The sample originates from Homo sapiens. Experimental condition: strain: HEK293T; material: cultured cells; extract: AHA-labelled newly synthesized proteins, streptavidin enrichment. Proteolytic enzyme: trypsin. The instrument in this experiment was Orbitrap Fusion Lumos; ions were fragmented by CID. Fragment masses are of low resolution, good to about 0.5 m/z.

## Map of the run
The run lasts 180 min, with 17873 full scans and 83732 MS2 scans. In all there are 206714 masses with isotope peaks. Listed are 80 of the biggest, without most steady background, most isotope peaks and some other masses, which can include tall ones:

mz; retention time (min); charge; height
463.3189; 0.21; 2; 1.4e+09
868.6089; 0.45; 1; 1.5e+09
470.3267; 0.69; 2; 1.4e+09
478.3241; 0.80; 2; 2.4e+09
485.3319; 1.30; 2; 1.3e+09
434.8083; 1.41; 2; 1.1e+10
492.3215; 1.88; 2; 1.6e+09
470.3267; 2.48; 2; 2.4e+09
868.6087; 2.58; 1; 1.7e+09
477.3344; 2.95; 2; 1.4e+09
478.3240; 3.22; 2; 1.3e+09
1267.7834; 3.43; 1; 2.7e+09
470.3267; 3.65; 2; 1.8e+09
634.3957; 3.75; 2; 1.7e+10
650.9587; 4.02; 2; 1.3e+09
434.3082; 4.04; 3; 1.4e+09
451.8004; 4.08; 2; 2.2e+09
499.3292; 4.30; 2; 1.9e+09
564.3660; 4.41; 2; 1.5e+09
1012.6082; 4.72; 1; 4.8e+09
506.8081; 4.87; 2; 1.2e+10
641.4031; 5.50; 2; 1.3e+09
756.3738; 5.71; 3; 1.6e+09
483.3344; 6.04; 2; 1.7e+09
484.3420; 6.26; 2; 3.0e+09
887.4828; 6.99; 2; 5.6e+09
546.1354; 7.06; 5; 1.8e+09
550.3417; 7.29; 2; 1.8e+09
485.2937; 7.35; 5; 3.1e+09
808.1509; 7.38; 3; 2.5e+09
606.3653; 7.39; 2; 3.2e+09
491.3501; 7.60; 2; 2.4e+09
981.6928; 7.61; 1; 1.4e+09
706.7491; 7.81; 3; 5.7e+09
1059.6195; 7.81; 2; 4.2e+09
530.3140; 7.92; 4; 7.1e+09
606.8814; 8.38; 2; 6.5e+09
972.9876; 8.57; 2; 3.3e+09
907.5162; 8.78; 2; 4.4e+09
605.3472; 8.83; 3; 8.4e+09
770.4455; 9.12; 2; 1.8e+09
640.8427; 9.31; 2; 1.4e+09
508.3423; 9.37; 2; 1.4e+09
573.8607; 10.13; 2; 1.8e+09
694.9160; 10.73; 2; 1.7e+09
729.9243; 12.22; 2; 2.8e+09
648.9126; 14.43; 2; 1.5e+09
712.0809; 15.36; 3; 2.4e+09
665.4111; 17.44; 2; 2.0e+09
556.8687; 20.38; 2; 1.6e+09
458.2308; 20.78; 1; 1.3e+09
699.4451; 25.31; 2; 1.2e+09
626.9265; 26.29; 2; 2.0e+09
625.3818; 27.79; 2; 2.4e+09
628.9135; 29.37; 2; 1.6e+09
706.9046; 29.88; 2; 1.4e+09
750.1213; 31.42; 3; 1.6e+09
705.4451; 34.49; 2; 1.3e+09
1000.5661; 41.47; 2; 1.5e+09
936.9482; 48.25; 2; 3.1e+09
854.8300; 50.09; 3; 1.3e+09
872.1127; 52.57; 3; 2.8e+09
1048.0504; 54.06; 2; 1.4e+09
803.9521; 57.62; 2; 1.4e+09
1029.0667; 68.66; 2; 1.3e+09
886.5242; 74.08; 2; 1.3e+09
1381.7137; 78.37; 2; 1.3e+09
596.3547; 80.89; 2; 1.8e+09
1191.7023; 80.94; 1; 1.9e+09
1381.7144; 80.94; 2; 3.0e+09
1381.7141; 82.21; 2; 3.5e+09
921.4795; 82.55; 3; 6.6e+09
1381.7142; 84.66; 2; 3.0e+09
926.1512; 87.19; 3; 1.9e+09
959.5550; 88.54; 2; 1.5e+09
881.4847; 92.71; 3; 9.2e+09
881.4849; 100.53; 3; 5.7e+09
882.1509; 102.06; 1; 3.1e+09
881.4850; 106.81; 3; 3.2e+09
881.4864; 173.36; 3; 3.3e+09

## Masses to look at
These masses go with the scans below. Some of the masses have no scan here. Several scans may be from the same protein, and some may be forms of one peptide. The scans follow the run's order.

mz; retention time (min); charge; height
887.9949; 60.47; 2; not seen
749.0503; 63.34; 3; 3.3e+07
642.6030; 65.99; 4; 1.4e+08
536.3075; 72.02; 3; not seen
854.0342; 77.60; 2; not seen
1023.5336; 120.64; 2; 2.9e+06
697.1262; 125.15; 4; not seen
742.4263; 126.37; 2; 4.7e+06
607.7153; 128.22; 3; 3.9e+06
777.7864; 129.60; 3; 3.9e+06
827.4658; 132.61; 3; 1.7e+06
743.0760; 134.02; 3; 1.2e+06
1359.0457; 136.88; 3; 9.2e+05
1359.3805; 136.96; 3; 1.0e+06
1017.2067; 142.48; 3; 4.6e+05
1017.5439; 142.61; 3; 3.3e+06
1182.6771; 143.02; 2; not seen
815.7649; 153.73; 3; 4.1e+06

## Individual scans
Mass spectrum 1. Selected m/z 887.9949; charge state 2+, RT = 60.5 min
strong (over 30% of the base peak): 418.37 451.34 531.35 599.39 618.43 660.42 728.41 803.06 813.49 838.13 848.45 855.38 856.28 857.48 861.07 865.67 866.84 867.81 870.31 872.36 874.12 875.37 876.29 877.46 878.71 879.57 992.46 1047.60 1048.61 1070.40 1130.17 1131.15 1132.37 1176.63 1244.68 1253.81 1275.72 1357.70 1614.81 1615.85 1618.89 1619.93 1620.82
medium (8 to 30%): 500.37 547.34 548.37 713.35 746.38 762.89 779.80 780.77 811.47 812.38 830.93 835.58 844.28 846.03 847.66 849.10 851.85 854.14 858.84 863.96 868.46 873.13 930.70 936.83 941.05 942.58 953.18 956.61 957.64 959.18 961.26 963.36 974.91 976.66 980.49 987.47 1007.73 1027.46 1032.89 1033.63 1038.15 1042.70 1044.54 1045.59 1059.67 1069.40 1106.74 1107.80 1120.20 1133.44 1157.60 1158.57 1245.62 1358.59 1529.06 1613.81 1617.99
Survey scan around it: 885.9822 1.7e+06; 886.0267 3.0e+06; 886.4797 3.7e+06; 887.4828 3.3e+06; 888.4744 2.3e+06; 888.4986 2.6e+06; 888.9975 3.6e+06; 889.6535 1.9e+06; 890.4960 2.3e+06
Identified fragments: 500.37 is y4; 599.39 is y5 +V; 728.41 is y6 +E; 1070.40 is y9 +LND; 1157.60 is y10 +S; 1244.68 is y11 +S; 1357.70 is y12 +L; 418.37 is b1 +[TMTpro]-L; 531.35 is b2 +L; 618.43 is b3 +S; 1047.60 is b7; 1176.63 is b8 +E; 1275.72 is b9 +V; 878.71 is parent-18^2; 1048.61 is b7 isotope; 1158.57 is y10 isotope; 1245.62 is y11 isotope; 1358.59 is y12 isotope
Best candidate: [TMTpro]-LLSSLNDEVPEVR (prob. 99%)

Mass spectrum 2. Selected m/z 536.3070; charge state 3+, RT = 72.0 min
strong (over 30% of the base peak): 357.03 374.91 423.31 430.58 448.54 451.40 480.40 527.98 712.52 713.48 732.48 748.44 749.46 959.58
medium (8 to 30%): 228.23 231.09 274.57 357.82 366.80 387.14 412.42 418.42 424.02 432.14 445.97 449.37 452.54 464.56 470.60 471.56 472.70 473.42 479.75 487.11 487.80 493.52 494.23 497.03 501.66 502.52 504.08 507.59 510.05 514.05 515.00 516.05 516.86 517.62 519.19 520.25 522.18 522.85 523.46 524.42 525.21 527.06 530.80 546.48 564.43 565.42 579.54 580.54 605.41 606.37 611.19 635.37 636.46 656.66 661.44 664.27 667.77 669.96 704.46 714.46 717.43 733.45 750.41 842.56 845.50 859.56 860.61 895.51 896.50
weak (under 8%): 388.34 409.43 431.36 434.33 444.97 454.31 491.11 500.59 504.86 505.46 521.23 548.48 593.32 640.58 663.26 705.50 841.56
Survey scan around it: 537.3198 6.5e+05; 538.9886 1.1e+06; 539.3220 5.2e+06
Identified fragments: 387.14 is y3 +LVR; 500.59 is y4 +L; 712.52 is y6 +PD; 357.03 is y6^2; 859.56 is y7 +F; 430.58 is y7^2; 487.11 is y8^2 +L; 434.33 is b1 +[TMTpro]-E; 491.11 is b2 +G; 635.37 is b4 +SG; 748.44 is b5 +L; 895.51 is b6 +F; 448.54 is b6^2; 497.03 is b7^2 +P; 841.56 is y7-18
Best candidate: [TMTpro]-EGSGLFPDLLVR (prob. 99%)

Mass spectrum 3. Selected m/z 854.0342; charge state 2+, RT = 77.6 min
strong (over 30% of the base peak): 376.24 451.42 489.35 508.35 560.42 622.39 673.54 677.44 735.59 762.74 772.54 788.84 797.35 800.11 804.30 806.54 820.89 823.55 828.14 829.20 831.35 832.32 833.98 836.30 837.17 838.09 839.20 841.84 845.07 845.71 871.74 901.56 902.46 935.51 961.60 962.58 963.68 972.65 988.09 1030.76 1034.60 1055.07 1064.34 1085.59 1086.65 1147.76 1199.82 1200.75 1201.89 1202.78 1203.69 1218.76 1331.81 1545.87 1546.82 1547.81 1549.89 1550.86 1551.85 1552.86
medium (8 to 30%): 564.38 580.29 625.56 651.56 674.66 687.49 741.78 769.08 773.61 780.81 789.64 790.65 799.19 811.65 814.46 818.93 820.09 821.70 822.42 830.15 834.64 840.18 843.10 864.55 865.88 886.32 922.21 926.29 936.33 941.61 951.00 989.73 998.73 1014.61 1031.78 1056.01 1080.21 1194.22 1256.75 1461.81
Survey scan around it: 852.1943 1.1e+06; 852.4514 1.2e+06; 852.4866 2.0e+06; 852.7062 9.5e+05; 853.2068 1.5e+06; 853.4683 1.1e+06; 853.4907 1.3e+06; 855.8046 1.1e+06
Identified fragments: 451.42 is y1 +K[TMTpro]; 508.35 is y2 +G; 622.39 is y3 +N; 735.59 is y4 +L; 806.54 is y5 +A; 935.51 is y6 +E; 1034.60 is y7 +V; 1147.76 is y8 +I; 1218.76 is y9 +A; 1331.81 is y10 +L; 376.24 is b1 +[TMTpro]-A; 489.35 is b2 +L; 560.42 is b3 +A; 673.54 is b4 +I; 772.54 is b5 +V; 901.56 is b6 +E; 972.65 is b7 +A; 1199.82 is b9 +LN; 1256.75 is b10 +G; 845.07 is parent-18^2; 674.66 is b4 isotope; 773.61 is b5 isotope; 902.46 is b6 isotope; 936.33 is y6 isotope; 1200.75 is b9 isotope
Best candidate: [TMTpro]-ALAIVEALNGK[TMTpro] (prob. 99%)

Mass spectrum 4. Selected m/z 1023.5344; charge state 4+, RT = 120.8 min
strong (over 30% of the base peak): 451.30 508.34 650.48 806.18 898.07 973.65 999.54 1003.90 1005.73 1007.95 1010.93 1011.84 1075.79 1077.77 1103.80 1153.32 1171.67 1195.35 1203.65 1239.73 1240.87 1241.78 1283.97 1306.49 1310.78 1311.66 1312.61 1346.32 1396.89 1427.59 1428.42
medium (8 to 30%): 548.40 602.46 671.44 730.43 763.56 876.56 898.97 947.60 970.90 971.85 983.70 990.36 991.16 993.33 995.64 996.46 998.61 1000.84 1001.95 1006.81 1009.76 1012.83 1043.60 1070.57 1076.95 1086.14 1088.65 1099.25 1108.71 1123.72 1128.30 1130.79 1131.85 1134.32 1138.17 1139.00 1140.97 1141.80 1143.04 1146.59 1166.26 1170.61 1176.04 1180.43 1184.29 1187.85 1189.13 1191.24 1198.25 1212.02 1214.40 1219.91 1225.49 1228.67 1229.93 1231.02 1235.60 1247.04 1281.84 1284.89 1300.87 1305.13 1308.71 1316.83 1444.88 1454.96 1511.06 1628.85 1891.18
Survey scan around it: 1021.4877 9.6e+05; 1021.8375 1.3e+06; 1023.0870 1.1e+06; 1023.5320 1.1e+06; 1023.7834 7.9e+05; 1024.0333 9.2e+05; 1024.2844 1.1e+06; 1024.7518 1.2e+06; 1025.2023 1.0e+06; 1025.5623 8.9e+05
Identified fragments: 451.30 is y1 +K[TMTpro]; 508.34 is y2 +G; 671.44 is y3 +Y; 1305.13 is y20^2; 1427.59 is b23^2; 806.18 is y11^2 or b12^2; 1184.29 is y18^2 or b19^2; 1240.87 is y19^2 or b20^2
Best candidate: [TMTpro]-GLQPVPDEEVIELYGGTQHIPLYQM[Oxidation]SGFYGK[TMTpro] picked at isotope +1 (prob. 40%) / [TMTpro]-GLQPVPDEEVIELYGGTQH[Oxidation]IPLYQMSGFYGK[TMTpro] picked at isotope +1 (prob. 10%)
The peaks do not settle the modification site.

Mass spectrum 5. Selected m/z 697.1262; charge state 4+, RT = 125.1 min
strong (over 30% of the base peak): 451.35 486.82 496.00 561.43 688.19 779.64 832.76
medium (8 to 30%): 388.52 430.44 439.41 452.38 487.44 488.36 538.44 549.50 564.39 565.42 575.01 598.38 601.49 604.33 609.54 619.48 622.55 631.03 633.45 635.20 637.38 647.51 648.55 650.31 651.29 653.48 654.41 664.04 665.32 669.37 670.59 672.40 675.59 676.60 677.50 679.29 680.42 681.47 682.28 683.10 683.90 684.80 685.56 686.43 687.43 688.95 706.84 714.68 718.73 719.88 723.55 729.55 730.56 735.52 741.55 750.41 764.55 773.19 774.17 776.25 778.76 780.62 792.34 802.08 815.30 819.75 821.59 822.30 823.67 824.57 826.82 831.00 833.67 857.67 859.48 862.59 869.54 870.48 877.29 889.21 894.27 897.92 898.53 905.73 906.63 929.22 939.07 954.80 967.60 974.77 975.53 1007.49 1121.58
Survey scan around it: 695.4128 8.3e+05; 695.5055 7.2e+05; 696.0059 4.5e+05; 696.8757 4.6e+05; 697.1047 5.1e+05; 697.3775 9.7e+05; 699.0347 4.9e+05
Identified fragments: 451.35 is y1 +K[TMTpro]; 538.44 is y2 +S; 653.48 is y3 +D; 670.59 is y9^2; 832.76 is y12^2 +PQV; 954.80 is y14^2 +LM; 647.51 is b3 +[TMTpro]-DVQ; 496.00 is b6^2 +ETL; 1121.58 is b7 +M; 561.43 is b7^2; 723.55 is b10^2 +PQV; 619.48 is a3; 452.38 is y1 isotope; 648.55 is b3 isotope
Best candidate: [TMTpro]-DVQETLMPQVLTTLEEDSK[TMTpro] picked at isotope +1 (prob. 95%)

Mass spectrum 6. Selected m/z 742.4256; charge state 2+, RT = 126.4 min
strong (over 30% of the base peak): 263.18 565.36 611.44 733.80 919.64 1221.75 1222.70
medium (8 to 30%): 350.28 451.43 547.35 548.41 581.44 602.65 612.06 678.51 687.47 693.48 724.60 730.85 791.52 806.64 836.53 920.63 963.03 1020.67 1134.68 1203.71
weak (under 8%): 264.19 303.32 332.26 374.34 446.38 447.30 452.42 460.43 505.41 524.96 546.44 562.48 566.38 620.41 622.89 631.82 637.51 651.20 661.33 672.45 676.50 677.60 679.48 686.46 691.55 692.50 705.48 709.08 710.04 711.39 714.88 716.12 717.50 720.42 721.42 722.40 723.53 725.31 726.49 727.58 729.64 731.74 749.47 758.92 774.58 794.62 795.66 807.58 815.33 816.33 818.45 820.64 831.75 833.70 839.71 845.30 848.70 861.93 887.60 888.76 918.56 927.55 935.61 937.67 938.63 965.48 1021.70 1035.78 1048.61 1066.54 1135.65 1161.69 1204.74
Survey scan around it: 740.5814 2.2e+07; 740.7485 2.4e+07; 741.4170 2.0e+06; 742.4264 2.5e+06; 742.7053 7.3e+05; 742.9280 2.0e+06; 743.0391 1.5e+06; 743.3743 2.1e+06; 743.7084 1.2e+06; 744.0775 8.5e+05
Identified fragments: 263.18 is y2 +PF; 350.28 is y3 +S; 565.36 is y5 +TN; 678.51 is y6 +I; 791.52 is y7 +L; 938.63 is y8 +F; 546.44 is b2 +[TMTpro]-QL; 693.48 is b3 +F; 806.64 is b4 +L; 919.64 is b5 +I; 1020.67 is b6 +T; 1134.68 is b7 +N; 1221.75 is b8 +S; 332.26 is y3-18; 547.35 is y5-18; 661.33 is y6-17; 676.50 is b3-17; 1203.71 is b8-18; 733.80 is parent-18^2; 566.38 is y5 isotope; 679.48 is y6 isotope; 807.58 is b4 isotope; 920.63 is b5 isotope; 1021.70 is b6 isotope; 1135.65 is b7 isotope; 1222.70 is b8 isotope
Best candidate: [TMTpro]-QLFLITNSPF (prob. 98%)

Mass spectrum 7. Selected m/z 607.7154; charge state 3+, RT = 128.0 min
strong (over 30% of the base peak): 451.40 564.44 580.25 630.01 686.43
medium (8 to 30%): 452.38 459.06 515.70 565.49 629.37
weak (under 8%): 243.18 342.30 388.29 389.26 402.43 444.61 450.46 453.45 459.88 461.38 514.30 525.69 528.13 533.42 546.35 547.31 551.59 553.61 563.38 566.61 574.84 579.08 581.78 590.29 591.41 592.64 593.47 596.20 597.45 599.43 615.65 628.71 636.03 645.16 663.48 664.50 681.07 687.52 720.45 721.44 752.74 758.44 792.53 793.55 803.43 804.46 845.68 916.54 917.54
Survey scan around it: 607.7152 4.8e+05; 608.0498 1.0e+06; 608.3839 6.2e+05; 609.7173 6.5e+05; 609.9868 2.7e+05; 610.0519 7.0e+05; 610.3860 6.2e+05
Identified fragments: 451.40 is y1 +K[TMTpro]; 564.44 is y2 +L; 663.48 is y3 +V; 792.53 is y4 +E; 402.43 is b5^2; 916.54 is b6 +I; 459.06 is b6^2; 515.70 is b7^2 +L; 580.25 is b8^2 +E; 629.37 is b9^2 +V; 546.35 is y2-18; 599.43 is b3-18; 452.38 is y1 isotope; 793.55 is y4 isotope
Best candidate: [TMTpro]-AIQDAILEVLK[TMTpro] (prob. 99%)

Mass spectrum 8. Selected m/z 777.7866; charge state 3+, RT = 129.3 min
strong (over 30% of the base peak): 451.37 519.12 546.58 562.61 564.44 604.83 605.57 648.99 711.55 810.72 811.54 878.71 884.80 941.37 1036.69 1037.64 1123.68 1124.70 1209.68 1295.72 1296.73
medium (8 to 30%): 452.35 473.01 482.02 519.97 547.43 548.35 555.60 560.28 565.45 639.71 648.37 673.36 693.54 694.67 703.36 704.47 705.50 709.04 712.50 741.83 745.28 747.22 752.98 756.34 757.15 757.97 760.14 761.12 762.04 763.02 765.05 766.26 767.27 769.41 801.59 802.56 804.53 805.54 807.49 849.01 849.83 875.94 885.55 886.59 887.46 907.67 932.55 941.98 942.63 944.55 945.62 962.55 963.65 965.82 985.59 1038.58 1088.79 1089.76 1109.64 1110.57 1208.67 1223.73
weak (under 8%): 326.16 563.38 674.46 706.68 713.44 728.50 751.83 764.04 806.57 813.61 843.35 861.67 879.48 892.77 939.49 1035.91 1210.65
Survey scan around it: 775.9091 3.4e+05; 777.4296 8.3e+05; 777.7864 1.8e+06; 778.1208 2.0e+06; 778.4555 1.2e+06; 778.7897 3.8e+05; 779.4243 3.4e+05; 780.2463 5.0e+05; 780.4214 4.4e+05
Identified fragments: 451.37 is y1 +K[TMTpro]; 564.44 is y2 +L; 711.55 is y3 +F; 810.72 is y4 +V; 939.49 is y5 +E; 1036.69 is y6 +P; 519.12 is y6^2; 1123.68 is y7 +S; 562.61 is y7^2; 705.50 is b4; 804.53 is b5 +V; 962.55 is b7 +GT; 1109.64 is b8 +F; 555.60 is b8^2; 1208.67 is b9 +V; 604.83 is b9^2; 1295.72 is b10 +S; 648.37 is b10^2; 884.80 is b14^2; 941.37 is b15^2 +L; 693.54 is y3-18; 944.55 is b7-18; 546.58 is b8-18^2 or y2-18; 452.35 is y1 isotope; 565.45 is y2 isotope; 706.68 is b4 isotope; 712.50 is y3 isotope; 945.62 is b7-18 isotope
Best candidate: [TMTpro]-SAELVGTFVSPEVFLK[TMTpro] (prob. 99%)

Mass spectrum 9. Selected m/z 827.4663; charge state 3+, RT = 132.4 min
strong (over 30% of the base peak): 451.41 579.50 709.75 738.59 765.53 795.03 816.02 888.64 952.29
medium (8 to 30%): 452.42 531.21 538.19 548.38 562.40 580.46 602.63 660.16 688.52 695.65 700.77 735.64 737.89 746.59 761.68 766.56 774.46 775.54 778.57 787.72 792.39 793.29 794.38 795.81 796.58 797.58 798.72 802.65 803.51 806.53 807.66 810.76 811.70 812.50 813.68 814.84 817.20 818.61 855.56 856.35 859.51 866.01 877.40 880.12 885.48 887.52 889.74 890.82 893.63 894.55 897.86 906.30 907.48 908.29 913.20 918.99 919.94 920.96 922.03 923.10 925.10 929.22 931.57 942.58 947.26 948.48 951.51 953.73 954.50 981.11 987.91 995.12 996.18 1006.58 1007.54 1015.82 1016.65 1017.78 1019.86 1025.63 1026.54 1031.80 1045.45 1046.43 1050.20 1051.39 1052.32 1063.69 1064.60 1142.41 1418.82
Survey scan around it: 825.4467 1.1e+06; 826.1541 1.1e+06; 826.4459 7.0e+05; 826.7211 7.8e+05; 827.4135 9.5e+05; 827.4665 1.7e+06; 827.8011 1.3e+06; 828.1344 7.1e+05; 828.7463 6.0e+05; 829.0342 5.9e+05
Identified fragments: 451.41 is y1 +K[TMTpro]; 579.50 is y2 +Q; 765.53 is y3 +W; 893.63 is y4 +Q; 1063.69 is y6 +GL; 688.52 is b4; 775.54 is b5 +S; 888.64 is b6 +L; 602.63 is b8^2 +WE; 660.16 is b9^2 +D; 709.75 is b10^2 +V; 562.40 is y2-17; 1006.58 is y5 or b15-18^2; 1015.82 is b15^2 or y15-18^2; 452.42 is y1 isotope; 766.56 is y3 isotope; 889.74 is b6 isotope; 894.55 is y4 isotope; 1064.60 is y6 isotope
Best candidate: [TMTpro]-QLAASLWEDVGLQWQK[TMTpro] (prob. 99%)

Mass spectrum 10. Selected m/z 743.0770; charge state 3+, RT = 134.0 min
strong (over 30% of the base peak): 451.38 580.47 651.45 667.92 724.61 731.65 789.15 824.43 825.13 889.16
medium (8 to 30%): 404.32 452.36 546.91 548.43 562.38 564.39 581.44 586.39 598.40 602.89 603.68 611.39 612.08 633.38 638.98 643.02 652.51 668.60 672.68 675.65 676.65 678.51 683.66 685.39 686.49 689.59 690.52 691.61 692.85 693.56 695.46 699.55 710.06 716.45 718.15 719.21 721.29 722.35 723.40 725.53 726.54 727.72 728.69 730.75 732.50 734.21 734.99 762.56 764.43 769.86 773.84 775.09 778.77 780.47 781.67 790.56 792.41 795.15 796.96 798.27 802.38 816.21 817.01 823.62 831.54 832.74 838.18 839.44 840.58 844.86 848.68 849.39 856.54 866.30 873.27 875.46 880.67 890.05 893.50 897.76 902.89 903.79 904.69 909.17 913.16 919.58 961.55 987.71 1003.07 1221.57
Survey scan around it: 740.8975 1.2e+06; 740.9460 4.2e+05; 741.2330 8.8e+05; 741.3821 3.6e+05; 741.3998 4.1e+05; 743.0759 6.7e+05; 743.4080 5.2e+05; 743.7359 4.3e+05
Identified fragments: 451.38 is y1 +K[TMTpro]; 580.47 is y2 +E; 651.45 is y3 +A; 780.47 is y4 +E; 893.50 is y5 +L; 961.55 is b6; 546.91 is b7^2 +M; 1221.57 is b8 +E; 611.39 is b8^2; 667.92 is b9^2 +L; 724.61 is b10^2 +L; 789.15 is b11^2 +E; 824.43 is b12^2 +A; 889.16 is b13^2 +E; 562.38 is y2-18; 716.45 is b4-18; 452.36 is y1 isotope; 581.44 is y2 isotope; 652.51 is y3 isotope
Best candidate: [TMTpro]-SDLNNLMELLEAEK[TMTpro] (prob. 99%)

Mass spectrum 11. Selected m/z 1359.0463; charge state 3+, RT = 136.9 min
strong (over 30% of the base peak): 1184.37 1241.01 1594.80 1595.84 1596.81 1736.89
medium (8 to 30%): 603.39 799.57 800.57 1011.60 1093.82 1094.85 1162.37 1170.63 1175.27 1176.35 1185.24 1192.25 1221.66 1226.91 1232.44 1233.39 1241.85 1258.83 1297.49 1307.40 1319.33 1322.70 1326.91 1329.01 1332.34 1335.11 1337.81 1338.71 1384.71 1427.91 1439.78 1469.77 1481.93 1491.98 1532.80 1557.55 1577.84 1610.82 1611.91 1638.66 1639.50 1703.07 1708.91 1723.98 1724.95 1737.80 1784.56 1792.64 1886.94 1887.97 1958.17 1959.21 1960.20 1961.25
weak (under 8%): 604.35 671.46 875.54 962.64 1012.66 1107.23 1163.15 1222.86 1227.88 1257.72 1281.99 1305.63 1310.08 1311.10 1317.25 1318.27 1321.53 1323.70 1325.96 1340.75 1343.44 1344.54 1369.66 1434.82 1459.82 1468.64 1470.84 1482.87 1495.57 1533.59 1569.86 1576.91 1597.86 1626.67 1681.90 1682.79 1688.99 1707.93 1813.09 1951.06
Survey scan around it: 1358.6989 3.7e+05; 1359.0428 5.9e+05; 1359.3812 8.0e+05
Identified fragments: 671.46 is y3 +YGK[TMTpro]; 875.54 is y5 +GF; 962.64 is y6 +S; 1093.82 is y7 +M; 1221.66 is y8 +Q; 1384.71 is y9 +Y; 1594.80 is y11 +PL; 1707.93 is y12 +I; 1233.39 is y19^2; 1297.49 is y20^2 +E; 1532.80 is y24^2; 1638.66 is y26^2 +PD; 1736.89 is y28^2 +PV; 603.39 is b3 +[TMTpro]-GLQ; 799.57 is b5 +PV; 1011.60 is b7 +PD; 1481.93 is b11; 1610.82 is b12 +E; 1723.98 is b13 +L; 1886.94 is b14 +Y; 1184.37 is b19^2; 1241.01 is b20^2 +I; 1427.91 is b23^2 +PLY; 1491.98 is b24^2 +Q; 1557.55 is b25^2 +M; 1703.07 is b28^2 +SGF; 1784.56 is b29^2 +Y; 1813.09 is b30^2 +G; 1576.91 is y11-18; 1577.84 is y11-17; 1107.23 is b18-18^2; 1340.75 is a10; 604.35 is b3 isotope; 800.57 is b5 isotope; 1012.66 is b7 isotope; 1222.86 is y8 isotope; 1482.87 is b11 isotope; 1595.84 is y11 isotope; 1611.91 is b12 isotope; 1724.95 is b13 isotope; 1887.97 is b14 isotope
Best candidate: [TMTpro]-GLQPVPDEEVIELYGGTQ[Deamidated]HIPLYQMSGFYGK[TMTpro] (prob. 70%)

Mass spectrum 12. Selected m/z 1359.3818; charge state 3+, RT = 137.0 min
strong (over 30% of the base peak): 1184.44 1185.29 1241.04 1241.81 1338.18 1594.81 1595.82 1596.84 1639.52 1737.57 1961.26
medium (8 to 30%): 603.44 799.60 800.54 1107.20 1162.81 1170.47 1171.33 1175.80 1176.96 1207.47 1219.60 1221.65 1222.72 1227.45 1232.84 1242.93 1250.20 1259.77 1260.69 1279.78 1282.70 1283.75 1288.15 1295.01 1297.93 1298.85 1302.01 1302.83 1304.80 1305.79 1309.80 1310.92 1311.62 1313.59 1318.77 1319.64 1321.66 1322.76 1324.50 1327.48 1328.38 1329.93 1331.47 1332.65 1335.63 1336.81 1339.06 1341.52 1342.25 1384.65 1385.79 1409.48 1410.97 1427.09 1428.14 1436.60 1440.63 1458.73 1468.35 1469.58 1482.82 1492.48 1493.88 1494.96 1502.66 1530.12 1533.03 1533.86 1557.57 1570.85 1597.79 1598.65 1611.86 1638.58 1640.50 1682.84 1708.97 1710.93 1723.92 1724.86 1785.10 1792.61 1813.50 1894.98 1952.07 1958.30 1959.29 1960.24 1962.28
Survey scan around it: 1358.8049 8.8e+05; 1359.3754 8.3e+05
Identified fragments: 1221.65 is y8; 1384.65 is y9 +Y; 1594.81 is y11 +PL; 1232.84 is y19^2; 1638.58 is y26^2; 603.44 is b3 +[TMTpro]-GLQ; 799.60 is b5 +PV; 1723.92 is b13; 1184.44 is b19^2; 1241.04 is b20^2 +I; 1241.81 is a9; 800.54 is b5 isotope; 1724.86 is b13 isotope
Best candidate: [TMTpro]-GLQPVPDEEVIELYGGTQHIPLYQMSGFYGK[TMTpro] picked at isotope +2 (prob. 15%) / [TMTpro]-GLQPVPDEEVIELYGGTQ[Deamidated]HIPLYQMSGFYGK[TMTpro] picked at isotope +1 (prob. 10%) / [TMTpro]-GLQPVPDEEVIELYGGTQHIPLYQ[Deamidated]MSGFYGK[TMTpro] picked at isotope +1 (prob. 5%)
Either deamidation, or the instrument picked a heavier isotope.

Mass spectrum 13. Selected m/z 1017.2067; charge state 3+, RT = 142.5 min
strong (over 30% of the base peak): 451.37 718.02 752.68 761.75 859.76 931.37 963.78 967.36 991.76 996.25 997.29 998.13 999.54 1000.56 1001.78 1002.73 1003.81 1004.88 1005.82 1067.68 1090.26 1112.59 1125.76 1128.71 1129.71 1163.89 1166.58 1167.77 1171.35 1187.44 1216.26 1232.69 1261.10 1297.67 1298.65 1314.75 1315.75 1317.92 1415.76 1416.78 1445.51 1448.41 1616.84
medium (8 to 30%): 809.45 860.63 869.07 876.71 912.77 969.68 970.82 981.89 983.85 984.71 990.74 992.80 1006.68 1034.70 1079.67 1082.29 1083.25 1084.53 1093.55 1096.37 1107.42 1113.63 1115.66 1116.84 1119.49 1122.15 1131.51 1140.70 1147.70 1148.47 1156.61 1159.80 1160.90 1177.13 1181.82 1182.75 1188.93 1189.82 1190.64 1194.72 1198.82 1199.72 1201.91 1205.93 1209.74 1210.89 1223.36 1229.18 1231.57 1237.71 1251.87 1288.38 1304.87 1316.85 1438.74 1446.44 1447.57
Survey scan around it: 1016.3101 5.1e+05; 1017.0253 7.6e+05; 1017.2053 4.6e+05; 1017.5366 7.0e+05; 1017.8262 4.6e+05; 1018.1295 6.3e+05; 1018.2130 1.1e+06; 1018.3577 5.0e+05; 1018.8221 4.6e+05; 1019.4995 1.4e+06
Identified fragments: 1000.56 is y9; 1128.71 is y10 +Q; 1314.75 is y11 +W; 1415.76 is y12 +T; 1166.58 is b7; 1297.67 is b8 +M; 718.02 is b9^2 +H; 1181.82 is b17^2; 1261.10 is b19^2 +TG; 1438.74 is b22^2 +LLE; 1223.36 is b18-18^2; 1129.71 is y10 isotope; 1298.65 is b8 isotope; 1315.75 is y11 isotope; 1416.78 is y12 isotope
Best candidate: [TMTpro]-IINTEQYMHSLTWQQALTGLLER (prob. 99%)

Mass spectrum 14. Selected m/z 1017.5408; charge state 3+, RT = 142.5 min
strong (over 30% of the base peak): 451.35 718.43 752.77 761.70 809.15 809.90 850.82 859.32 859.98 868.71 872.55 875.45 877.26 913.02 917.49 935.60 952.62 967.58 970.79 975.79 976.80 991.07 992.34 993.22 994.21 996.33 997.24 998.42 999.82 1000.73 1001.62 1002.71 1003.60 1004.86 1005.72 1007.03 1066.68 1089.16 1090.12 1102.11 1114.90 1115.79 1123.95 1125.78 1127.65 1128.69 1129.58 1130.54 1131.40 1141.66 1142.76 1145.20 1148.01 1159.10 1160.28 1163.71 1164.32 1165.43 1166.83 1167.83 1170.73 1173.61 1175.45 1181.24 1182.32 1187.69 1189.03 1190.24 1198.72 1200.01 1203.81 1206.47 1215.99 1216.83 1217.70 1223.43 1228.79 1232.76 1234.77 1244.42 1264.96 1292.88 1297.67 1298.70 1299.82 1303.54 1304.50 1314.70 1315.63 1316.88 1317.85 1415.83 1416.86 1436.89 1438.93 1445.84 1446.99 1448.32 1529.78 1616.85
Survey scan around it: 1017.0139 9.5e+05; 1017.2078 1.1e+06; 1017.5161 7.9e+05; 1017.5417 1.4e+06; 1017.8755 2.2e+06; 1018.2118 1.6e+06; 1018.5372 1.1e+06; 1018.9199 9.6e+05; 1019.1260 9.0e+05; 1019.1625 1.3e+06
Identified fragments: 872.55 is y8; 1001.62 is y9 +Q[Deamidated]; 1315.63 is y11 +WQ; 1416.86 is y12 +T; 1529.78 is y13 +L; 1616.85 is y14 +S; 809.15 is y14^2; 1203.81 is y20^2; 875.45 is b5; 1297.67 is b8 +QYM; 868.71 is b12^2; 1090.12 is b15^2 +WQQ[Deamidated]; 1125.78 is b16^2 +A; 1182.32 is b17^2 +L; 1232.76 is b18^2 +T; 1438.93 is b22^2; 1002.71 is y9 isotope; 1298.70 is b8 isotope
Best candidate: [TMTpro]-IINTEQYMHSLTWQQ[Deamidated]ALTGLLER (prob. 60%) / [TMTpro]-IINTEQYMHSLTWQ[Deamidated]QALTGLLER (prob. 30%)
The peaks do not settle the modification site.

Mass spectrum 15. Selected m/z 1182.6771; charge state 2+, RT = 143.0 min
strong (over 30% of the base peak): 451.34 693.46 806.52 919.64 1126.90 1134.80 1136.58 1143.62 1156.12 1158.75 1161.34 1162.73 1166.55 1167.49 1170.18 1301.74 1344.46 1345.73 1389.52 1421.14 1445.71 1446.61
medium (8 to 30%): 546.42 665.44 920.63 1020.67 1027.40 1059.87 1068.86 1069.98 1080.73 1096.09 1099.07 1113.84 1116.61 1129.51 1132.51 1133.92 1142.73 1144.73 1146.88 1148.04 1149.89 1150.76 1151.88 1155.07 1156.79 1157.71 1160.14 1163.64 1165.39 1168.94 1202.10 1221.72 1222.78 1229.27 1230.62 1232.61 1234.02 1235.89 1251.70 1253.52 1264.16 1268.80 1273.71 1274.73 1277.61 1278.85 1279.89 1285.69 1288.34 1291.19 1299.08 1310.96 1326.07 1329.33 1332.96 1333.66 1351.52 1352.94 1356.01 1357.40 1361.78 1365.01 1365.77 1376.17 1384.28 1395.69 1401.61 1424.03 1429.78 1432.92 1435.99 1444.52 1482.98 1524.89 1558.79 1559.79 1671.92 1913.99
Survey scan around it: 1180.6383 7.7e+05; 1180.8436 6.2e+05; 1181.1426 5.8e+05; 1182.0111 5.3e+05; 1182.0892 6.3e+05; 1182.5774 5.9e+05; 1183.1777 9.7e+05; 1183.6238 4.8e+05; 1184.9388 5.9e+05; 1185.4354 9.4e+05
Against scan 6, this peptide measures about 880.50 Da heavier. Recurring here: scan 6's b2, b3, b4, b5, b6, b7 and b8. Shifted by that mass: scan 6's y2 to 1143.62 (y7 here), y3 to 1230.62 (y8 here), y5 to 1445.71 (y10 here), y6 to 1558.79 (y11 here), y7 to 1671.92 (y12 here).
Identified fragments: 451.34 is y1 +K[TMTpro]; 1143.62 is y7; 1230.62 is y8 +S; 1445.71 is y10 +TN; 1558.79 is y11 +I; 1671.92 is y12 +L; 546.42 is b2 +[TMTpro]-QL; 693.46 is b3 +F; 806.52 is b4 +L; 919.64 is b5 +I; 1020.67 is b6 +T; 1134.80 is b7 +N; 1221.72 is b8 +S; 1913.99 is b14; 1116.61 is b7-18; 1301.74 is b9-17; 1524.89 is a11; 665.44 is y3 or a3; 920.63 is b5 isotope; 1144.73 is y7 isotope; 1222.78 is b8 isotope; 1446.61 is y10 isotope; 1559.79 is y11 isotope
Best candidate: [TMTpro]-QLFLITNSPFSFVDK[TMTpro] (prob. 99%)

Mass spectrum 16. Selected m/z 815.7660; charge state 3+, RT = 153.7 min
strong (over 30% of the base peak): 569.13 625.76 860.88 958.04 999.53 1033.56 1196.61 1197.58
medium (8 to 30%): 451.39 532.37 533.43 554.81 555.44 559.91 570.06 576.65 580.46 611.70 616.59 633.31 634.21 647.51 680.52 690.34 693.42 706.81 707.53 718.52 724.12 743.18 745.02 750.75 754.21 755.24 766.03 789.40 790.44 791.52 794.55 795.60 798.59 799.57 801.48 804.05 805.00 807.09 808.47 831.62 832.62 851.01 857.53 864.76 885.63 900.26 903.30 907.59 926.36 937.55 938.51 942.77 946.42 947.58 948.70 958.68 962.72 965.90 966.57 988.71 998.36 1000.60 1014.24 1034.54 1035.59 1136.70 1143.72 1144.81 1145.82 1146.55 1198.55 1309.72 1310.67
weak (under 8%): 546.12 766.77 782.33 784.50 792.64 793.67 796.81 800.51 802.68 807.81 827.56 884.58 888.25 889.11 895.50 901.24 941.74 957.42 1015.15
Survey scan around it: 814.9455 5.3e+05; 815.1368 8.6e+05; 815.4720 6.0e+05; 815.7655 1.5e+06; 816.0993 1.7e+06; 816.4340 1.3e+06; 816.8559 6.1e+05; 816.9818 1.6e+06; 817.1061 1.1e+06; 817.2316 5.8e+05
Identified fragments: 532.37 is y4; 647.51 is y5 +D; 718.52 is y6 +A; 831.62 is y7 +L; 946.42 is y8 +D; 1033.56 is y9 +S; 1196.61 is y10 +Y; 1309.72 is y11 +L; 724.12 is y12^2 +H; 680.52 is b3 +[TMTpro]-VLY; 827.56 is b4 +F; 884.58 is b5 +G; 999.53 is b6 +D; 569.13 is b7^2 +H; 625.76 is b8^2 +L; 706.81 is b9^2 +Y; 807.81 is b11^2 +SD; 864.76 is b12^2 +L; 900.26 is b13^2 +A; 957.42 is b14^2 +D; 1014.24 is b15^2 +L; 533.43 is y4 isotope; 832.62 is y7 isotope; 947.58 is y8 isotope; 1000.60 is b6 isotope; 1310.67 is y11 isotope
Best candidate: [TMTpro]-VLYFGDHLYSDLADLMLR (prob. 99%)

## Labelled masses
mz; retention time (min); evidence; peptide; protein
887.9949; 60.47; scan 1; [TMTpro]-LLSSLNDEVPEVR; DNAAF5
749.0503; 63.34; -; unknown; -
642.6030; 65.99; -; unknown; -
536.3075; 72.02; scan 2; [TMTpro]-EGSGLFPDLLVR; DNAAF5
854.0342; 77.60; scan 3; [TMTpro]-ALAIVEALNGK[TMTpro]; PARK7
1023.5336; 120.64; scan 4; [TMTpro]-GLQPVPDEEVIELYGGTQHIPLYQM[Oxidation]SGFYGK[TMTpro] picked at isotope +1 (only a guess); NT5DC2, if the peptide is right
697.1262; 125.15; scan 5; [TMTpro]-DVQETLMPQVLTTLEEDSK[TMTpro] picked at isotope +1; DNAAF5
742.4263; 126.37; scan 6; [TMTpro]-QLFLITNSPF; NT5DC2
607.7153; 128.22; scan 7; [TMTpro]-AIQDAILEVLK[TMTpro]; DNAAF5
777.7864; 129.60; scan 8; [TMTpro]-SAELVGTFVSPEVFLK[TMTpro]; DNAAF5
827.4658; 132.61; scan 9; [TMTpro]-QLAASLWEDVGLQWQK[TMTpro]; DNAAF5
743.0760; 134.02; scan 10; [TMTpro]-SDLNNLMELLEAEK[TMTpro]; KIF15
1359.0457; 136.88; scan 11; [TMTpro]-GLQPVPDEEVIELYGGTQ[Deamidated]HIPLYQMSGFYGK[TMTpro] (uncertain); NT5DC2, if the peptide is right
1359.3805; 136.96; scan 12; [TMTpro]-GLQPVPDEEVIELYGGTQHIPLYQMSGFYGK[TMTpro] picked at isotope +2 (only a guess); NT5DC2, if the peptide is right
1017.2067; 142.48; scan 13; [TMTpro]-IINTEQYMHSLTWQQALTGLLER; NT5DC2
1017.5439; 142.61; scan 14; [TMTpro]-IINTEQYMHSLTWQQ[Deamidated]ALTGLLER (site uncertain); NT5DC2
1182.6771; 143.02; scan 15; [TMTpro]-QLFLITNSPFSFVDK[TMTpro]; NT5DC2
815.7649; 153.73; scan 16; [TMTpro]-VLYFGDHLYSDLADLMLR; NT5DC2

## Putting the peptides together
- Scans 1, 2, 5, 7, 8 and 9: 6 peptides of Dynein axonemal assembly factor 5 (DNAAF5, Q86Y56). These scans cover residues 290-318, 423-438, 697-715 and 804-826 of its 855 residues.
- Scans 6, 13, 14, 15 and 16: 4 peptides of 5'-nucleotidase domain-containing protein 2 (NT5DC2, Q9H857). These scans cover residues 263-277, 353-370 and 388-410 of its 520 residues. Scans 4, 11 and 12 may belong here too.